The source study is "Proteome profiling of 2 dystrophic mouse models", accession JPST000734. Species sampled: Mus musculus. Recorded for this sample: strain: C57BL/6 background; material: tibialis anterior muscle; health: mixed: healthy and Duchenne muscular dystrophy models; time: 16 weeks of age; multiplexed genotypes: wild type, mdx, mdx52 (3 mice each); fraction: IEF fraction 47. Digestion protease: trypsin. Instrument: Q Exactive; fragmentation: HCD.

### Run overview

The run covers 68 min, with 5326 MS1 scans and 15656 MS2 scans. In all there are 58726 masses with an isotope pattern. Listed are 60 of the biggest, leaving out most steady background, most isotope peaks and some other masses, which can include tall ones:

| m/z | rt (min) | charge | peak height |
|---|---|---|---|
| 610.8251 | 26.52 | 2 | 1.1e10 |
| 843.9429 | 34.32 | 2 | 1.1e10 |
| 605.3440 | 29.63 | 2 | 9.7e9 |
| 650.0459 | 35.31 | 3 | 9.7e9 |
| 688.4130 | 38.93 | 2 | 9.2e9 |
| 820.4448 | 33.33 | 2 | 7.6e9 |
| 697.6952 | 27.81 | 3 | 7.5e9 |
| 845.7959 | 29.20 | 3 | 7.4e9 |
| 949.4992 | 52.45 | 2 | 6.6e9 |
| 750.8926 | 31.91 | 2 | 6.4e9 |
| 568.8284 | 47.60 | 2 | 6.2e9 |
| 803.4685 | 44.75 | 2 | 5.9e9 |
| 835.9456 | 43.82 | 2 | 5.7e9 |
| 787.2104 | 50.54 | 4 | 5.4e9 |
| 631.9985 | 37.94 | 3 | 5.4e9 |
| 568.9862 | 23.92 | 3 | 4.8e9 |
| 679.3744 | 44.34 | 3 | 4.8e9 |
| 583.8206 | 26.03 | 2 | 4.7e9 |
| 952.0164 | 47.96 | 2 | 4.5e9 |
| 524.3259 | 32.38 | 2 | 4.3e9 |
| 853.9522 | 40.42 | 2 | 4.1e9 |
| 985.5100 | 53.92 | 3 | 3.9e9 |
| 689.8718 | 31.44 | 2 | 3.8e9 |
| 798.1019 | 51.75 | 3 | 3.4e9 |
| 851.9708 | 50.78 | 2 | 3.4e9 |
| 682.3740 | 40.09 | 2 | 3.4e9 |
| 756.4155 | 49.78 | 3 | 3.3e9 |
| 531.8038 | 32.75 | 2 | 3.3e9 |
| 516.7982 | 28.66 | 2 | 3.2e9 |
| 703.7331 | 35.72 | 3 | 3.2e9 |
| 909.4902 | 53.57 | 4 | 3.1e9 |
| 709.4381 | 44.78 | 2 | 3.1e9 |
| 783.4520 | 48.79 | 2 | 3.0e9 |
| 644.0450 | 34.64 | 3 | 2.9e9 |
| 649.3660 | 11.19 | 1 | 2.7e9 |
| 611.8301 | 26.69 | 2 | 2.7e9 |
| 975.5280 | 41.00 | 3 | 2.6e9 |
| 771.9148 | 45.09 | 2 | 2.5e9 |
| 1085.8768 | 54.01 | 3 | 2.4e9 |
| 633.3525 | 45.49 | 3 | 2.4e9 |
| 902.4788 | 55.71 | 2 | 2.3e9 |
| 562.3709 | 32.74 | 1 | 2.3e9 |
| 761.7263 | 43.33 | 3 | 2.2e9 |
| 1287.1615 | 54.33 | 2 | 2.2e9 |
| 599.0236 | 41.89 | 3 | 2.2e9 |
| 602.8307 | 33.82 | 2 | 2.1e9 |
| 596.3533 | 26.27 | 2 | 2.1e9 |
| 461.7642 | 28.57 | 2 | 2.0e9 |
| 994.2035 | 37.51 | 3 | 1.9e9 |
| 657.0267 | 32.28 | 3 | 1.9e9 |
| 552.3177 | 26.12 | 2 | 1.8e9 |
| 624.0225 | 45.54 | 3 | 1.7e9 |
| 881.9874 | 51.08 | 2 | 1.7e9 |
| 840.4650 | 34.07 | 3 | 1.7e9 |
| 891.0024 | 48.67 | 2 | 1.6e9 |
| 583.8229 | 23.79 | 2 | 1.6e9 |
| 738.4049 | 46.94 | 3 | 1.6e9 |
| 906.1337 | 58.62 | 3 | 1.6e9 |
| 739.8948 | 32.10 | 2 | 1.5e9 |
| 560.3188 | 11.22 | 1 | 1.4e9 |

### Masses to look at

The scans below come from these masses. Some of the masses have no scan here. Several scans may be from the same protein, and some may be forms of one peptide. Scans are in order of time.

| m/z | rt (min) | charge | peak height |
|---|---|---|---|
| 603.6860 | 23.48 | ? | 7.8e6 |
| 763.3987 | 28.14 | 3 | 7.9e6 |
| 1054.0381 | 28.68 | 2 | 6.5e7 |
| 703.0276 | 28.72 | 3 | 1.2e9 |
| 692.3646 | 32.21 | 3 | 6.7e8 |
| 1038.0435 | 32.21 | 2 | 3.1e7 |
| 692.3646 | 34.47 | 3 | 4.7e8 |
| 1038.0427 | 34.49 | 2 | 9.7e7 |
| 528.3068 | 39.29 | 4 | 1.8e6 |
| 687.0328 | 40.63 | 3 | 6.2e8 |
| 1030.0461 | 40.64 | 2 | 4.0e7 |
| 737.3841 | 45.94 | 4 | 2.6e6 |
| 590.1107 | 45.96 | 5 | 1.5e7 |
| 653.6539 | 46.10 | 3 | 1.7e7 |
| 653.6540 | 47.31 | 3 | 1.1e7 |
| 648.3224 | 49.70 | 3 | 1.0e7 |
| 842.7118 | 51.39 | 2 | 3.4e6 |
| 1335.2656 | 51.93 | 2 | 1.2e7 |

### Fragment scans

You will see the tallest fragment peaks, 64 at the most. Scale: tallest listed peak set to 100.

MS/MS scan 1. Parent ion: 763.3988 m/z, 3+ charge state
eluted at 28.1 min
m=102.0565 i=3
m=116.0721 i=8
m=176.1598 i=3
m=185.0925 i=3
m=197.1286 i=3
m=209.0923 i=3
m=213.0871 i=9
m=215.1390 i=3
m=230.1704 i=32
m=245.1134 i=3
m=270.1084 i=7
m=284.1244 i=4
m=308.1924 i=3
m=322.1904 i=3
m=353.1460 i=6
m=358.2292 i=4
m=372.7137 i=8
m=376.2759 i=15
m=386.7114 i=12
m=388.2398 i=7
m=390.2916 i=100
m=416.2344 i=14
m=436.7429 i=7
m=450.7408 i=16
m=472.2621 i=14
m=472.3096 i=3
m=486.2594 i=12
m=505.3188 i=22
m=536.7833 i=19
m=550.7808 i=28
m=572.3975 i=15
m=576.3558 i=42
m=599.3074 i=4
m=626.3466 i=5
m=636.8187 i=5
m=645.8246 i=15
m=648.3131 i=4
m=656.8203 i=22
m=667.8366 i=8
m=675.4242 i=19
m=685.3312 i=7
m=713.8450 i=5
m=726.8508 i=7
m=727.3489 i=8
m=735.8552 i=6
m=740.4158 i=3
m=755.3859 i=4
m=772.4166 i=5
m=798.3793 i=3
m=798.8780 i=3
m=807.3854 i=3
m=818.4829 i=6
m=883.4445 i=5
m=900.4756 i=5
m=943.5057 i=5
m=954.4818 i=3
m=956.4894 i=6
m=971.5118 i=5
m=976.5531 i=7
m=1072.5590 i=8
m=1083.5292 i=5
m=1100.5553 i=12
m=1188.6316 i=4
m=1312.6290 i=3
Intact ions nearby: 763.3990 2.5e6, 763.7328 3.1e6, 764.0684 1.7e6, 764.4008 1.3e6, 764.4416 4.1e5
Suggested sequence: none found

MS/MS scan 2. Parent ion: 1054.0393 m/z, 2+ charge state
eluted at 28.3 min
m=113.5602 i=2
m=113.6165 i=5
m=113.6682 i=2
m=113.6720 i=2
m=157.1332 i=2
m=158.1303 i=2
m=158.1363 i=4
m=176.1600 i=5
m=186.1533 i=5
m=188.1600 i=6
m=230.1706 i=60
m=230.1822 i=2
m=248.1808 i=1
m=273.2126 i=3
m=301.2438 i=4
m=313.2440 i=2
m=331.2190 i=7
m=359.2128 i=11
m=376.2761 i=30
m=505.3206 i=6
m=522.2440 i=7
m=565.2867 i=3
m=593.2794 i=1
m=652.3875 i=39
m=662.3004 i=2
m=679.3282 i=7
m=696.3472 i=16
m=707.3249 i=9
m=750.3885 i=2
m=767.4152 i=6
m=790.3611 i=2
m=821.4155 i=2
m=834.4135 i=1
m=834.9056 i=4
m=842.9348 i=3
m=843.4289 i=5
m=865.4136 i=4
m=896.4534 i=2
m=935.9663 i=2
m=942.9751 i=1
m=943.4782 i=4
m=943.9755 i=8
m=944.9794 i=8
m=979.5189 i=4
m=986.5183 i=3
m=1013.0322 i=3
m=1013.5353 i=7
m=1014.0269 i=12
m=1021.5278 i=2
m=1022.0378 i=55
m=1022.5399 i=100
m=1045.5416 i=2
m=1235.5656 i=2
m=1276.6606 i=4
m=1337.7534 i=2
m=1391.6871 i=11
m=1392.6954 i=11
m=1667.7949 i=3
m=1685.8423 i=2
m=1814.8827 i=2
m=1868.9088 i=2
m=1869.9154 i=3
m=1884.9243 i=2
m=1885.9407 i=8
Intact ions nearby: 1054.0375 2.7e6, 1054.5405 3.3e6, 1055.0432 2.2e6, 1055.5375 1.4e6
Suggested sequence: [+229.1629]-EM[+31.9898]ANM[+15.9949]K[+229.1629]EDFEK[+229.1629]
Reliability: 90%
Protein: Myosin-4 (Myh4, Q5SX39)
Labelled peaks: whole tag 230.1706, a1 331.2190, b1 359.2128, y1 376.2761, y2 505.3206, b2 522.2440, a3 565.2867, b3 593.2794, y3 652.3875, a4 679.3282, b4 707.3249, y4-NH3 750.3885, y4 767.4152, b5-CH4SO 790.3611, y5 896.4534, precursor-CH4SO^2+ 1022.0378, precursor-CH4SO^2+ 13C 1022.5399, b7-CH4SO 1276.6606, b8-CH4SO 1391.6871, b8-CH4SO 13C 1392.6954, b10-CH4SO 1667.7949

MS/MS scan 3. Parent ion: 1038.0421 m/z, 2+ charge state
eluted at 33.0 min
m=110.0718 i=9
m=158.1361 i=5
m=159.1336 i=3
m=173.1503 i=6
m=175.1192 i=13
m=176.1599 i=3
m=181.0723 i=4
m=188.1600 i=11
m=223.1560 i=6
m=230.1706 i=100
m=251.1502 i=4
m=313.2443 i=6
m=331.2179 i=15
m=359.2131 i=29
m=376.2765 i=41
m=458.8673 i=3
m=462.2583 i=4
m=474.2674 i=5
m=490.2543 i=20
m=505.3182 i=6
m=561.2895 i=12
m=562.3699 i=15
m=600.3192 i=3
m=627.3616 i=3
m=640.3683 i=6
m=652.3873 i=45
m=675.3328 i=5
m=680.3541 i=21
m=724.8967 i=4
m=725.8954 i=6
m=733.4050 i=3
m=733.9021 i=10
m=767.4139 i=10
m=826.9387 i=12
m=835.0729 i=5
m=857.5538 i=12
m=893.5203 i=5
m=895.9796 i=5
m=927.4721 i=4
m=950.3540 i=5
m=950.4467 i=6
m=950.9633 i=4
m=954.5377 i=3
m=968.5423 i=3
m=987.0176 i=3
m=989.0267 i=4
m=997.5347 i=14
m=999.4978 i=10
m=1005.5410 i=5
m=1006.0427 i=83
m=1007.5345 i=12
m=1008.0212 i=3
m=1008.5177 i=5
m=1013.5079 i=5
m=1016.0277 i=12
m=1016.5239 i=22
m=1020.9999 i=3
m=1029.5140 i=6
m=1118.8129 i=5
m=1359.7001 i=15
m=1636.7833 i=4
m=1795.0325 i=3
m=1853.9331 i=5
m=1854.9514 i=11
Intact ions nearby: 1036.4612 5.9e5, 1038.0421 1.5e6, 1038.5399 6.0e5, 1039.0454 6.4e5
Against scan 2, this peptide measures about 31.99 Da lighter. The peaks in common include that scan's b1, y1, y2, y3 and y4. Moved by the same mass: scan 2's b2 to 490.2543, b3 to 561.2895, b4 to 675.3328.
Suggested sequence: [+229.1629]-EMANM[+15.9949]K[+229.1629]EDFEK[+229.1629]
Reliability: 99%
Protein: Myosin-4 (Myh4, Q5SX39)
Labelled peaks: whole tag 230.1706, a1 331.2179, b1 359.2131, y1 376.2765, a2 462.2583, b2 490.2543, y2 505.3182, b3 561.2895, y6^2+ 627.3616, y3 652.3873, b4 675.3328, y4 767.4139, precursor-CH4SO^2+ 1006.0427, b8-CH4SO 1359.7001

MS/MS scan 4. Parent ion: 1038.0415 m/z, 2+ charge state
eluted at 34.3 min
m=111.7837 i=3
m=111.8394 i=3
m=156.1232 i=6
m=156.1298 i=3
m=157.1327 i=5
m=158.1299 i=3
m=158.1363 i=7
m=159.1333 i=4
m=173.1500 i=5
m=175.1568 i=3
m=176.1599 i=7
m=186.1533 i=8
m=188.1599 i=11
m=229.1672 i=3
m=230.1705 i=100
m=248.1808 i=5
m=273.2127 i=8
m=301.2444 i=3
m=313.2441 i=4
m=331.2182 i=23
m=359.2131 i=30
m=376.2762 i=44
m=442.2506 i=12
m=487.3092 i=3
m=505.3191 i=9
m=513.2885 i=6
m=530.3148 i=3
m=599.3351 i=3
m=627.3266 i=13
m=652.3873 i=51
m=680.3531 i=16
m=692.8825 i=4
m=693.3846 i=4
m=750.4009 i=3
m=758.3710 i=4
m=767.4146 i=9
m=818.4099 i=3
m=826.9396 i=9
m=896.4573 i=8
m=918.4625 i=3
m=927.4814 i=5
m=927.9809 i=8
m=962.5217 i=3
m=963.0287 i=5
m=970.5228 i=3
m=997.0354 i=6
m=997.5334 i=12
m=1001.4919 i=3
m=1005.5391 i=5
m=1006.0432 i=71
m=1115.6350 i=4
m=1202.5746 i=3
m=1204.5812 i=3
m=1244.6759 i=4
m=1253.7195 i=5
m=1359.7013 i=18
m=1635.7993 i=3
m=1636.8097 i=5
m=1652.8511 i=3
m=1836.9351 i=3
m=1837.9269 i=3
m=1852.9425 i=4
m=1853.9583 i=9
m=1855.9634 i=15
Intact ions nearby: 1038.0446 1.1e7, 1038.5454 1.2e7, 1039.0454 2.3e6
Same precursor as scan 3. A modification may sit on another residue here, which would move the fragments between the two sites. Recurring here: scan 3's b1, y1, y2, y3 and y4.
Suggested sequence: [+229.1629]-EM[+15.9949]ANMK[+229.1629]EDFEK[+229.1629]
Reliability: 90%
Could also be: [+229.1629]-EMANM[+15.9949]K[+229.1629]EDFEK[+229.1629] - 10%
The site of the modification is ambiguous.
Protein: Myosin-4 (Myh4, Q5SX39)
Labelled peaks under the best match: whole tag 230.1705, a1 331.2182, b1 359.2131, y1 376.2762, b2-CH4SO 442.2506, y2-H2O 487.3092, y2 505.3191, b3-CH4SO 513.2885, b4-CH4SO 627.3266, y3 652.3873, y7^2+ 692.8825, y7^2+ 13C 693.3846, b5-CH4SO 758.3710, y4 767.4146, y5 896.4573, precursor-CH4SO^2+ 1006.0432, b6-CH4SO 1115.6350, b7-CH4SO 1244.6759, y6 1253.7195, b8-CH4SO 1359.7013

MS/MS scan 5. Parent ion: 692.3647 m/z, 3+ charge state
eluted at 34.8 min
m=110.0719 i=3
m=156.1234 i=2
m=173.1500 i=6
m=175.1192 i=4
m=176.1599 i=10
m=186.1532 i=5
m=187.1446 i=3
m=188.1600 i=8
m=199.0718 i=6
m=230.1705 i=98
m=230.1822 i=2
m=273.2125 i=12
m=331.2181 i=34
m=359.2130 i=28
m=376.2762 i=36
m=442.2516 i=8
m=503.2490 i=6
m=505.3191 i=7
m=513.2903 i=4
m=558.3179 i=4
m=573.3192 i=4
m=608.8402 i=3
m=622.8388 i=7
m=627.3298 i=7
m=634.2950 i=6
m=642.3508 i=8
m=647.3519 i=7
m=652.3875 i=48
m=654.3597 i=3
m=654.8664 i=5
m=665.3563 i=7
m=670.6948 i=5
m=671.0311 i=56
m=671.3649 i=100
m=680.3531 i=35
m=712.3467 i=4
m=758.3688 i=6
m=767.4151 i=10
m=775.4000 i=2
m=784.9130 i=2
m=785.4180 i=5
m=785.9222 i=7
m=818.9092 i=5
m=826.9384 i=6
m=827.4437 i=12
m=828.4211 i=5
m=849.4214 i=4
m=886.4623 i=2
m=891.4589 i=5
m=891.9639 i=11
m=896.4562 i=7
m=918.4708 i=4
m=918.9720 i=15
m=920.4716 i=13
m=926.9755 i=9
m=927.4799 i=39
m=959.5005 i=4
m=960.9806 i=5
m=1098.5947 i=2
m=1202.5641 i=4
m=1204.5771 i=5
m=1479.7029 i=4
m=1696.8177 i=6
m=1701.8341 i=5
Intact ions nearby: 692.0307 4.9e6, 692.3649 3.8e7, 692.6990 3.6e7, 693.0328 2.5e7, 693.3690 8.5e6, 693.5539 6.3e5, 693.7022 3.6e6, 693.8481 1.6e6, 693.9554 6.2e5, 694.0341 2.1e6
The same neutral mass as scan 3, at another charge, but 2 min later. A modification may sit on another residue here, which would move the fragments between the two sites. Recurring here: scan 3's b1, y1, y2, y3 and y4.
Suggested sequence: [+229.1629]-EM[+15.9949]ANMK[+229.1629]EDFEK[+229.1629]
Reliability: 75%
Could also be: [+229.1629]-EMANM[+15.9949]K[+229.1629]EDFEK[+229.1629] - 20%
The site of the modification is ambiguous.
Protein: Myosin-4 (Myh4, Q5SX39)
Labelled peaks under the best match: whole tag 230.1705, a1 331.2181, b1 359.2130, y1 376.2762, b2-CH4SO 442.2516, y2 505.3191, b3-CH4SO 513.2903, b4-CH4SO 627.3298, y3 652.3875, precursor-CH4SO^3+ 671.0311, precursor-CH4SO^3+ 13C 671.3649, b8^2+ 712.3467, b5-CH4SO 758.3688, y4 767.4151, y9^2+ 785.4180, y9^2+ 13C 785.9222, y5 896.4562

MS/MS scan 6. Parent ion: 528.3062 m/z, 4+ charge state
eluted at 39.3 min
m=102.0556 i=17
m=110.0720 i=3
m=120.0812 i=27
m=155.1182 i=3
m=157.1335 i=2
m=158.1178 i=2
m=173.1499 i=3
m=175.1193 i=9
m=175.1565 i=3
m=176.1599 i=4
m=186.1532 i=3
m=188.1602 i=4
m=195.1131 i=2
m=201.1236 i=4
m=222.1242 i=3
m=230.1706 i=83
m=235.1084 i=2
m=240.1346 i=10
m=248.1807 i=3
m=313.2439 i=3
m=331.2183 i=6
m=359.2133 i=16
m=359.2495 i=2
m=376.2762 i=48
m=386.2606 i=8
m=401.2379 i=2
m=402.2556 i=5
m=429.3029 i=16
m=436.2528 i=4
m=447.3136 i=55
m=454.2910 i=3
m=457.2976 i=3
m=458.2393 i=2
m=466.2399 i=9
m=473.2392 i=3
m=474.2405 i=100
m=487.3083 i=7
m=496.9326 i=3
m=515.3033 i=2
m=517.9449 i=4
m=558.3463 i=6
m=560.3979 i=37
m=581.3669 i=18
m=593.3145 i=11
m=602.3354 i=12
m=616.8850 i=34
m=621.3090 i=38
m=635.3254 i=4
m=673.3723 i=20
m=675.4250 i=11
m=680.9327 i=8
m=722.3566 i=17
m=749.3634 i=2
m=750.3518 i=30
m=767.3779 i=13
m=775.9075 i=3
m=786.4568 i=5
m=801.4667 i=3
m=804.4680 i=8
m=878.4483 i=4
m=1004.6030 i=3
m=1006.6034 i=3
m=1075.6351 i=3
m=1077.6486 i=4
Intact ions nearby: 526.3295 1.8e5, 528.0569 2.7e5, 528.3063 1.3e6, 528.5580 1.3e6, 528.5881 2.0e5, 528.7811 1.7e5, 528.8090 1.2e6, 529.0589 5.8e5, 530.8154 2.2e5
Suggested sequence: EDFEK[+229.1629]AK[+229.1629]EDLAK[+229.1629]
Reliability: 99%
Protein: Myosin-4 (Myh4, Q5SX39)
Labelled peaks: a1 102.0556, imm(F) 120.0812, whole tag 230.1706, y1-NH3 359.2495, y1 376.2762, y2-H2O 429.3029, b7^3+ 436.2528, y2 447.3136, b6-H2O^2+ 466.2399, internal EK[+229.1629]A 558.3463, y3 560.3979, y6^2+ 581.3669, internal K[+229.1629]ED 602.3354, y7^2+ 616.8850, internal AK[+229.1629]ED 673.3723, y4 675.4250, b9^2+ 775.9075, y5-H2O 786.4568, y5 804.4680, b5 878.4483

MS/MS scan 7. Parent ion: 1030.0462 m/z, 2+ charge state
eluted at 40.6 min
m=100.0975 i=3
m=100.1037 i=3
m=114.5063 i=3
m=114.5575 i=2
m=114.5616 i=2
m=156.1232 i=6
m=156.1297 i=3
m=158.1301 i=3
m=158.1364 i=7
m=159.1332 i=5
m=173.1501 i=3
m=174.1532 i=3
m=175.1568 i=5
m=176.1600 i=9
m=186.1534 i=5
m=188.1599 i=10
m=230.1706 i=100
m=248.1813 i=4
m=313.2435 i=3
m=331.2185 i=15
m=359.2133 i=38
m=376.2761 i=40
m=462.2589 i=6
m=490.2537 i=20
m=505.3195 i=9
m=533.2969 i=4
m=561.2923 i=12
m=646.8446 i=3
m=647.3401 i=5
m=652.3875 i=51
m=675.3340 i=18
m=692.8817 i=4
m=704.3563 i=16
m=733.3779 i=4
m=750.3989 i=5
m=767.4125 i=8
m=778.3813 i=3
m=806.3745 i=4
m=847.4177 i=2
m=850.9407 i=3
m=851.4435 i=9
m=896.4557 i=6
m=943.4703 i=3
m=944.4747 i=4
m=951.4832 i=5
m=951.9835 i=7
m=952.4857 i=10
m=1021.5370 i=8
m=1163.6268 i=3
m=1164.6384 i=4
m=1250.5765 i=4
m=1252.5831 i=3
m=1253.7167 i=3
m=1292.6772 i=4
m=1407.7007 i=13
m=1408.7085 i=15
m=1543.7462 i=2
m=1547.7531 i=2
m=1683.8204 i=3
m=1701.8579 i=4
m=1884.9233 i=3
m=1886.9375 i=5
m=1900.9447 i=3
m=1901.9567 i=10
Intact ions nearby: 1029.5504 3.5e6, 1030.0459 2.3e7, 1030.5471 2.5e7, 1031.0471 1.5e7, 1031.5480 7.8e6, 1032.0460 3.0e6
Compared with scan 4, the neutral mass is about 15.99 Da lighter. Recurring here: scan 4's b1, y1, y2, y3, y4, y5, y6 and y7^2+.
Suggested sequence: [+229.1629]-EMANMK[+229.1629]EDFEK[+229.1629]
Reliability: 99%
Protein: Myosin-4 (Myh4, Q5SX39)
Labelled peaks: whole tag 230.1706, a1 331.2185, b1 359.2133, y1 376.2761, a2 462.2589, b2 490.2537, y2 505.3195, a3 533.2969, b3 561.2923, b7^2+ 646.8446, a4 647.3401, y3 652.3875, b4 675.3340, y7^2+ 692.8817, b8^2+ 704.3563, internal MK[+229.1629]ED 733.3779, y4 767.4125, a5 778.3813, b5 806.3745, y10^2+ 850.9407, y5 896.4557, precursor-NH3^2+ 1021.5370, b6 1163.6268, y6 1253.7167, b7 1292.6772, b8 1407.7007, b8 13C 1408.7085, b10 1683.8204

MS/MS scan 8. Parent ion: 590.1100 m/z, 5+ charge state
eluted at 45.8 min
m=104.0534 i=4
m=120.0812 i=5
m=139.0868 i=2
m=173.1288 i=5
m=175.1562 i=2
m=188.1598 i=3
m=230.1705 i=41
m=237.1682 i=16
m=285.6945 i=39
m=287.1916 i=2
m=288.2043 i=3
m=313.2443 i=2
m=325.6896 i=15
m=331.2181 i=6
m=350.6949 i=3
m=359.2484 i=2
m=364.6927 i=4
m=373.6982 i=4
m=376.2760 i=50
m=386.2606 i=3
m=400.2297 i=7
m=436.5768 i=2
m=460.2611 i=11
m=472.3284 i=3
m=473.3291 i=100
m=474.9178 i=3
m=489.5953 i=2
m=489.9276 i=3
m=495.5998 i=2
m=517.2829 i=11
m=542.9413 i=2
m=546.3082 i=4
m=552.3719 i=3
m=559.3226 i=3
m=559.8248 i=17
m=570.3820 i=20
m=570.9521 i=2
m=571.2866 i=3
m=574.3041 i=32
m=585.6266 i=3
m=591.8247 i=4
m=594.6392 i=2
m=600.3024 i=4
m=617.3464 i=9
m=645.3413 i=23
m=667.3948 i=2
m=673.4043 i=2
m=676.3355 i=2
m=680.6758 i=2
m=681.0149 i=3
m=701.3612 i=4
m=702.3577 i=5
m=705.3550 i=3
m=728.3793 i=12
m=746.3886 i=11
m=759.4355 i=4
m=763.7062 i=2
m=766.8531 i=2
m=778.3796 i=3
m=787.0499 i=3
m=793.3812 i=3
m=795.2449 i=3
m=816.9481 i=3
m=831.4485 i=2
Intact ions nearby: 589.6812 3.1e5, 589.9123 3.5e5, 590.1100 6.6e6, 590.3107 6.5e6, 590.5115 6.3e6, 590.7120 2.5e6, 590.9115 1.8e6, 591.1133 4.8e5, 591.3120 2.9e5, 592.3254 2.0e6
Suggested sequence: [+229.1629]-TEGGATVTVK[+229.1629]DDQVFSMNPPK[+229.1629] with a calcium ion in place of two protons (+37.947 Da); the site is not settled
Reliability: 90%
Protein: Myosin-4 (Myh4, Q5SX39)
Labelled peaks: imm(M) 104.0534, imm(F) 120.0812, whole tag 230.1705, y2^2+ 237.1682, y3^2+ 285.6945, b1 331.2181, y1-NH3 359.2484, y1 376.2760, b2 460.2611, y2 473.3291, b3 517.2829, a4 546.3082, y3-H2O 552.3719, y3 570.3820, b4 574.3041, a5 617.3464, b5 645.3413, y4-NH3 667.3948, internal TVK[+229.1629]D 673.4043, y14^3+ 701.3612, b6-H2O 728.3793, b6 746.3886, b11^2+ 759.4355

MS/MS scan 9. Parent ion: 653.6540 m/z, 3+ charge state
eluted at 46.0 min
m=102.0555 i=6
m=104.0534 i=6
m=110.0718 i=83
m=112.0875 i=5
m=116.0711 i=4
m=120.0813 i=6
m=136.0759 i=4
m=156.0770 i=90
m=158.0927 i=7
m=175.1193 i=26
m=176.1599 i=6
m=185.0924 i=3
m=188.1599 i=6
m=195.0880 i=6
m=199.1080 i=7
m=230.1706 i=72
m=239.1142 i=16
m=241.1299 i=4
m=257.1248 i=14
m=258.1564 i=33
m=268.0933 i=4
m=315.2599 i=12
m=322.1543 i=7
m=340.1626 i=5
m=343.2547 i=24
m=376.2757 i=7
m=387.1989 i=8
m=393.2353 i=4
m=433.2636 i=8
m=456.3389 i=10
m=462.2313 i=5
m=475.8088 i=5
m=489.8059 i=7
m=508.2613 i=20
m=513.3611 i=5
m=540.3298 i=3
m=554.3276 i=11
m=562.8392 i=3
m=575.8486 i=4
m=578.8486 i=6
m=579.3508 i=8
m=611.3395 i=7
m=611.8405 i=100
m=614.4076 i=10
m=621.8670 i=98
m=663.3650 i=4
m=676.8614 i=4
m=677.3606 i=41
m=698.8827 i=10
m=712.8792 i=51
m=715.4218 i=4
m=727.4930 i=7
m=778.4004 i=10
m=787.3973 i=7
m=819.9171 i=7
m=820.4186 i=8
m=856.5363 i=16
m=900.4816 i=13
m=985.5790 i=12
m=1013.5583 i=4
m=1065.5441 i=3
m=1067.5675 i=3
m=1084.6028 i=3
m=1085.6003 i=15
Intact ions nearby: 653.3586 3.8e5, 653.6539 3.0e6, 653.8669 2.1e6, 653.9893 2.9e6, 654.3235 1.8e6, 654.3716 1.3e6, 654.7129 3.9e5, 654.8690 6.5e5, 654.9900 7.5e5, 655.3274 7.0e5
Suggested sequence: [+229.1629]-YDK[+229.1629]IEDMAMM[+15.9949]TH
Reliability: 80%
Could also be: [+229.1629]-YDK[+229.1629]IEDMAM[+15.9949]MTH - 15%
The site of the modification is ambiguous.
Protein: Myosin-4 (Myh4, Q5SX39) (or a close relative)
Labelled peaks under the best match: imm(E) 102.0555, imm(M) 104.0534, imm(H) 110.0718, imm(Y) 136.0759, y1 156.0770, whole tag 230.1706, y2-H2O 239.1142, y2 257.1248, y3-CH4SO 340.1626, b1 393.2353, b3^2+ 433.2636, b4^2+ 489.8059, b2 508.2613, b5^2+ 554.3276, b6^2+ 611.8405, b7^2+ 677.3606, b8^2+ 712.8792, internal DK[+229.1629]IE 715.4218, b9^2+ 778.4004

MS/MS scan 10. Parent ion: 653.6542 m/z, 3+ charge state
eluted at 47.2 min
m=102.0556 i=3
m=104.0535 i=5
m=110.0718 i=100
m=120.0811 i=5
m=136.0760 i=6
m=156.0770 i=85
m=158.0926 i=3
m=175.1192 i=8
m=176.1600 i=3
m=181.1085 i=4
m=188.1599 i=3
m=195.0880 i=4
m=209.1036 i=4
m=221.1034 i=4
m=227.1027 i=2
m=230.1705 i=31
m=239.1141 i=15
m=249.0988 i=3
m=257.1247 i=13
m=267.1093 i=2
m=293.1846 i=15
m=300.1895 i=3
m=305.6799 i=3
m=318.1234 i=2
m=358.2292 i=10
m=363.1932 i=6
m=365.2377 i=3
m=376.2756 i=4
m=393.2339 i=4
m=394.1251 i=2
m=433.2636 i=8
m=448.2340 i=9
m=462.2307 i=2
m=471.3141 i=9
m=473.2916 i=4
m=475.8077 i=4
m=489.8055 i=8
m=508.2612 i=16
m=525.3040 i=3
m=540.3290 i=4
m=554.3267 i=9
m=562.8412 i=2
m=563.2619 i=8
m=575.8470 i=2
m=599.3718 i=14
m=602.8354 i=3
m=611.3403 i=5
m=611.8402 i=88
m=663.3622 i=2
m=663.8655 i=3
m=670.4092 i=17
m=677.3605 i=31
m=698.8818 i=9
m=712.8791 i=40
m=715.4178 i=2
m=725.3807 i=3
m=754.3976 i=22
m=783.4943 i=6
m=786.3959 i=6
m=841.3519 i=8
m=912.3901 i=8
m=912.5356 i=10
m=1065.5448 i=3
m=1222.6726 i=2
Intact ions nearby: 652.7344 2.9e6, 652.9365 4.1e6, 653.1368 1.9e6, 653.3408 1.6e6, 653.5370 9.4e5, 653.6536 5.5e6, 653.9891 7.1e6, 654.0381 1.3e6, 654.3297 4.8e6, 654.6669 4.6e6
Suggested sequence: [+229.1629]-YDK[+229.1629]IEDMAM[+15.9949]MTH
Reliability: 90%
Could also be: [+229.1629]-YDK[+229.1629]IEDMAMM[+15.9949]TH - 5%
The site of the modification is ambiguous.
Protein: Myosin-4 (Myh4, Q5SX39) (or a close relative)
Labelled peaks under the best match: imm(E) 102.0556, imm(M) 104.0535, imm(H) 110.0718, imm(Y) 136.0760, y1 156.0770, whole tag 230.1705, y2-H2O 239.1141, y2 257.1247, a1 365.2377, b1 393.2339, b3^2+ 433.2636, internal DK[+229.1629] 473.2916, b4^2+ 489.8055, b2 508.2612, b5^2+ 554.3267, b6-H2O^2+ 602.8354, b6^2+ 611.8402, b7^2+ 677.3605, b8^2+ 712.8791, internal DK[+229.1629]IE 715.4178, b9^2+ 786.3959, b6 1222.6726

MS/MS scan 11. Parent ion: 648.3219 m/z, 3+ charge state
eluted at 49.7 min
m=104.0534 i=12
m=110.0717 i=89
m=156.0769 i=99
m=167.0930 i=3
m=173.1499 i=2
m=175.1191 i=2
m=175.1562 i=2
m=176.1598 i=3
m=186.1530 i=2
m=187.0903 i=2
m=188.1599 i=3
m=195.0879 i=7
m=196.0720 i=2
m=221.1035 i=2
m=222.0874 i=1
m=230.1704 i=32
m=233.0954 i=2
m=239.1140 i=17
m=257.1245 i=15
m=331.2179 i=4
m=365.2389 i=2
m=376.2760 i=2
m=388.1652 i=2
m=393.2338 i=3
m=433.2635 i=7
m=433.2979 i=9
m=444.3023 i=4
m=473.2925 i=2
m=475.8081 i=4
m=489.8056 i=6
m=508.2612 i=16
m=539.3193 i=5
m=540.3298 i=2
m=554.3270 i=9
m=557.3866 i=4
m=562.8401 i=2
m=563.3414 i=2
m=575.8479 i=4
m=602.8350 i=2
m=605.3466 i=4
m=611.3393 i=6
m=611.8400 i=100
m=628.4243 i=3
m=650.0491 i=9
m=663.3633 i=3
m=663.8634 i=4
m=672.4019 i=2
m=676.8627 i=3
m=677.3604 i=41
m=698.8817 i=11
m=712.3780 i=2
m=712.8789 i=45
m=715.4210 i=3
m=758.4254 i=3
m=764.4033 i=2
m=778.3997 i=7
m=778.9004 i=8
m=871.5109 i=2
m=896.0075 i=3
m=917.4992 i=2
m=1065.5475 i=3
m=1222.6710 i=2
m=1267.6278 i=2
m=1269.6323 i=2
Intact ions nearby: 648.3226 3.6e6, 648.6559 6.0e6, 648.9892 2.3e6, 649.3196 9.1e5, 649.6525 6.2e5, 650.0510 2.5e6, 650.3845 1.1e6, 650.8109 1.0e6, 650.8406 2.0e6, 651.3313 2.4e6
Compared with scan 10, the neutral mass is about 16.00 Da lighter. Shared peaks include that scan's b4^2+, b5^2+, b6, b6^2+, b7^2+, b8^2+, y1 and y2. Moved by the same mass, divided by the ion's charge: that scan's b9^2+ to 778.3997.
Suggested sequence: [+229.1629]-YDK[+229.1629]IEDMAMMTH
Reliability: 99%
Protein: Myosin-4 (Myh4, Q5SX39) (or a close relative)
Labelled peaks: imm(M) 104.0534, imm(H) 110.0717, y1 156.0769, whole tag 230.1704, internal MT 233.0954, y2-H2O 239.1140, y2 257.1245, a1 365.2389, y3 388.1652, b1 393.2338, b3^2+ 433.2635, internal DK[+229.1629] 473.2925, b4^2+ 489.8056, b2 508.2612, b5^2+ 554.3270, b6-H2O^2+ 602.8350, b6^2+ 611.8400, b7^2+ 677.3604, b8^2+ 712.8789, internal DK[+229.1629]IE 715.4210, b9^2+ 778.3997, b9^2+ 13C 778.9004, b6 1222.6710

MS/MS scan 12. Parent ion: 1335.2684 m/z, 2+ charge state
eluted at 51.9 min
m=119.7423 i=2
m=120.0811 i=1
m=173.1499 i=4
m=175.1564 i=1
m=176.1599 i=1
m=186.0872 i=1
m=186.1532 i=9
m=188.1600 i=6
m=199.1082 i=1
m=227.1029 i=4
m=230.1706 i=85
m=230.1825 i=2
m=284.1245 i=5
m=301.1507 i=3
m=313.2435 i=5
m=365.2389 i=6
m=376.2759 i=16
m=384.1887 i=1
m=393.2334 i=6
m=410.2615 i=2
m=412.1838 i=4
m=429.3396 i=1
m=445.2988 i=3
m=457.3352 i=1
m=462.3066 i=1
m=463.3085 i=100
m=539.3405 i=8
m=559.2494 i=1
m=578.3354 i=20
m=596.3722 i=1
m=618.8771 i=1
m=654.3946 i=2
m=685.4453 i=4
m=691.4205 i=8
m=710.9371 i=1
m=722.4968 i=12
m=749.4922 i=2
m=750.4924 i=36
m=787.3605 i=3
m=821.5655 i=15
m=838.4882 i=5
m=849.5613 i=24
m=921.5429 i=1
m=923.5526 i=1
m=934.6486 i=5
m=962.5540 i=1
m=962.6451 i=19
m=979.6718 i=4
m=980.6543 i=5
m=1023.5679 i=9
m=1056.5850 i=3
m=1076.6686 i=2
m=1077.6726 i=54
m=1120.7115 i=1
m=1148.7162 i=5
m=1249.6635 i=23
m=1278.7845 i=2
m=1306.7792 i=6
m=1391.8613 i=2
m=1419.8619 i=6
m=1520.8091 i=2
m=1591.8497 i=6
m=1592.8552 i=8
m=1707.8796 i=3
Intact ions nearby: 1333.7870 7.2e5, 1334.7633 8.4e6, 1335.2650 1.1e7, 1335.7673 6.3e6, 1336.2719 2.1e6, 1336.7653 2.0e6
Suggested sequence: [+229.1629]-YK[+229.1629]VLN[+0.9840]ASAIPEGQFIDSK[+229.1629] with an M+1 precursor
Reliability: 90%
Protein: Myosin-4 (Myh4, Q5SX39) (or a close relative)
Labelled peaks: imm(F) 120.0811, internal GQ 186.0872, internal PE-CO 199.1082, internal PE 227.1029, whole tag 230.1706, internal PEG 284.1245, a1 365.2389, y1 376.2759, b1 393.2334, internal PEGQ 412.1838, internal K[+229.1629]V-CO 429.3396, y2-H2O 445.2988, internal K[+229.1629]V 457.3352, y2 463.3085, internal PEGQF 559.2494, y3 578.3354, internal K[+229.1629]VLN[+0.9840] 685.4453, y4 691.4205, a2 722.4968, b2 750.4924, a3 821.5655, y5 838.4882, b3 849.5613, a4 934.6486, b4 962.6451, y7 1023.5679, b5 1077.6726, a6 1120.7115, b6 1148.7162, y9 1249.6635, a8 1278.7845, b8 1306.7792, a9 1391.8613, b9 1419.8619, y12 1520.8091, y13 1591.8497, y13 13C 1592.8552

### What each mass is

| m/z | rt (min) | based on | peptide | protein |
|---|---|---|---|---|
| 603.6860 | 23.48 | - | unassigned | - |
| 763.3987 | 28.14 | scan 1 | unassigned | - |
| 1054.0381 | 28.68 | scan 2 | [+229.1629]-EM[+31.9898]ANM[+15.9949]K[+229.1629]EDFEK[+229.1629] | Myh4 |
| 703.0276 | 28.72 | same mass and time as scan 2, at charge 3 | [+229.1629]-EM[+31.9898]ANM[+15.9949]K[+229.1629]EDFEK[+229.1629] | Myh4 |
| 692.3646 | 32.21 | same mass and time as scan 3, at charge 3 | [+229.1629]-EMANM[+15.9949]K[+229.1629]EDFEK[+229.1629] | Myh4 |
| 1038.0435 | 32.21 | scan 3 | [+229.1629]-EMANM[+15.9949]K[+229.1629]EDFEK[+229.1629] | Myh4 |
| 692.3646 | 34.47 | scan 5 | [+229.1629]-EM[+15.9949]ANMK[+229.1629]EDFEK[+229.1629] (site uncertain) | Myh4 |
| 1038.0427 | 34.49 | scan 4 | [+229.1629]-EM[+15.9949]ANMK[+229.1629]EDFEK[+229.1629] (site uncertain) | Myh4 |
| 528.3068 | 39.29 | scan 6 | EDFEK[+229.1629]AK[+229.1629]EDLAK[+229.1629] | Myh4 |
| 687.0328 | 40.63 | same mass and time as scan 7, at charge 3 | [+229.1629]-EMANMK[+229.1629]EDFEK[+229.1629] | Myh4 |
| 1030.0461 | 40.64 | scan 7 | [+229.1629]-EMANMK[+229.1629]EDFEK[+229.1629] | Myh4 |
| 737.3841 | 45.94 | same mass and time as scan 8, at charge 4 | [+229.1629]-TEGGATVTVK[+229.1629]DDQVFSMNPPK[+229.1629] and a calcium ion in place of two protons (+37.947 Da), position not fixed by the fragments | Myh4 |
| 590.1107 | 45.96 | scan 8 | [+229.1629]-TEGGATVTVK[+229.1629]DDQVFSMNPPK[+229.1629] + a calcium ion in place of two protons (+37.947 Da) (site open) | Myh4 |
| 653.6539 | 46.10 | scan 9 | [+229.1629]-YDK[+229.1629]IEDMAMM[+15.9949]TH (site uncertain) | Myh4 (or a close relative) |
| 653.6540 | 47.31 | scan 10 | [+229.1629]-YDK[+229.1629]IEDMAM[+15.9949]MTH (site uncertain) | Myh4 (or a close relative) |
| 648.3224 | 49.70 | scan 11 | [+229.1629]-YDK[+229.1629]IEDMAMMTH | Myh4 (or a close relative) |
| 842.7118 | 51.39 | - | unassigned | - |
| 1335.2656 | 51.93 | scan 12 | [+229.1629]-YK[+229.1629]VLN[+0.9840]ASAIPEGQFIDSK[+229.1629] with an M+1 precursor | Myh4 (or a close relative) |

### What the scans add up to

- Scans 2, 3, 4, 5, 6, 7, 8, 9, 10, 11 and 12: 5 peptides of Myosin-4 (Myh4, Q5SX39). These scans cover residues 64-96, 726-743 and 852-869 of its 1939 residues. 2 of the peptides could also come from a close relative.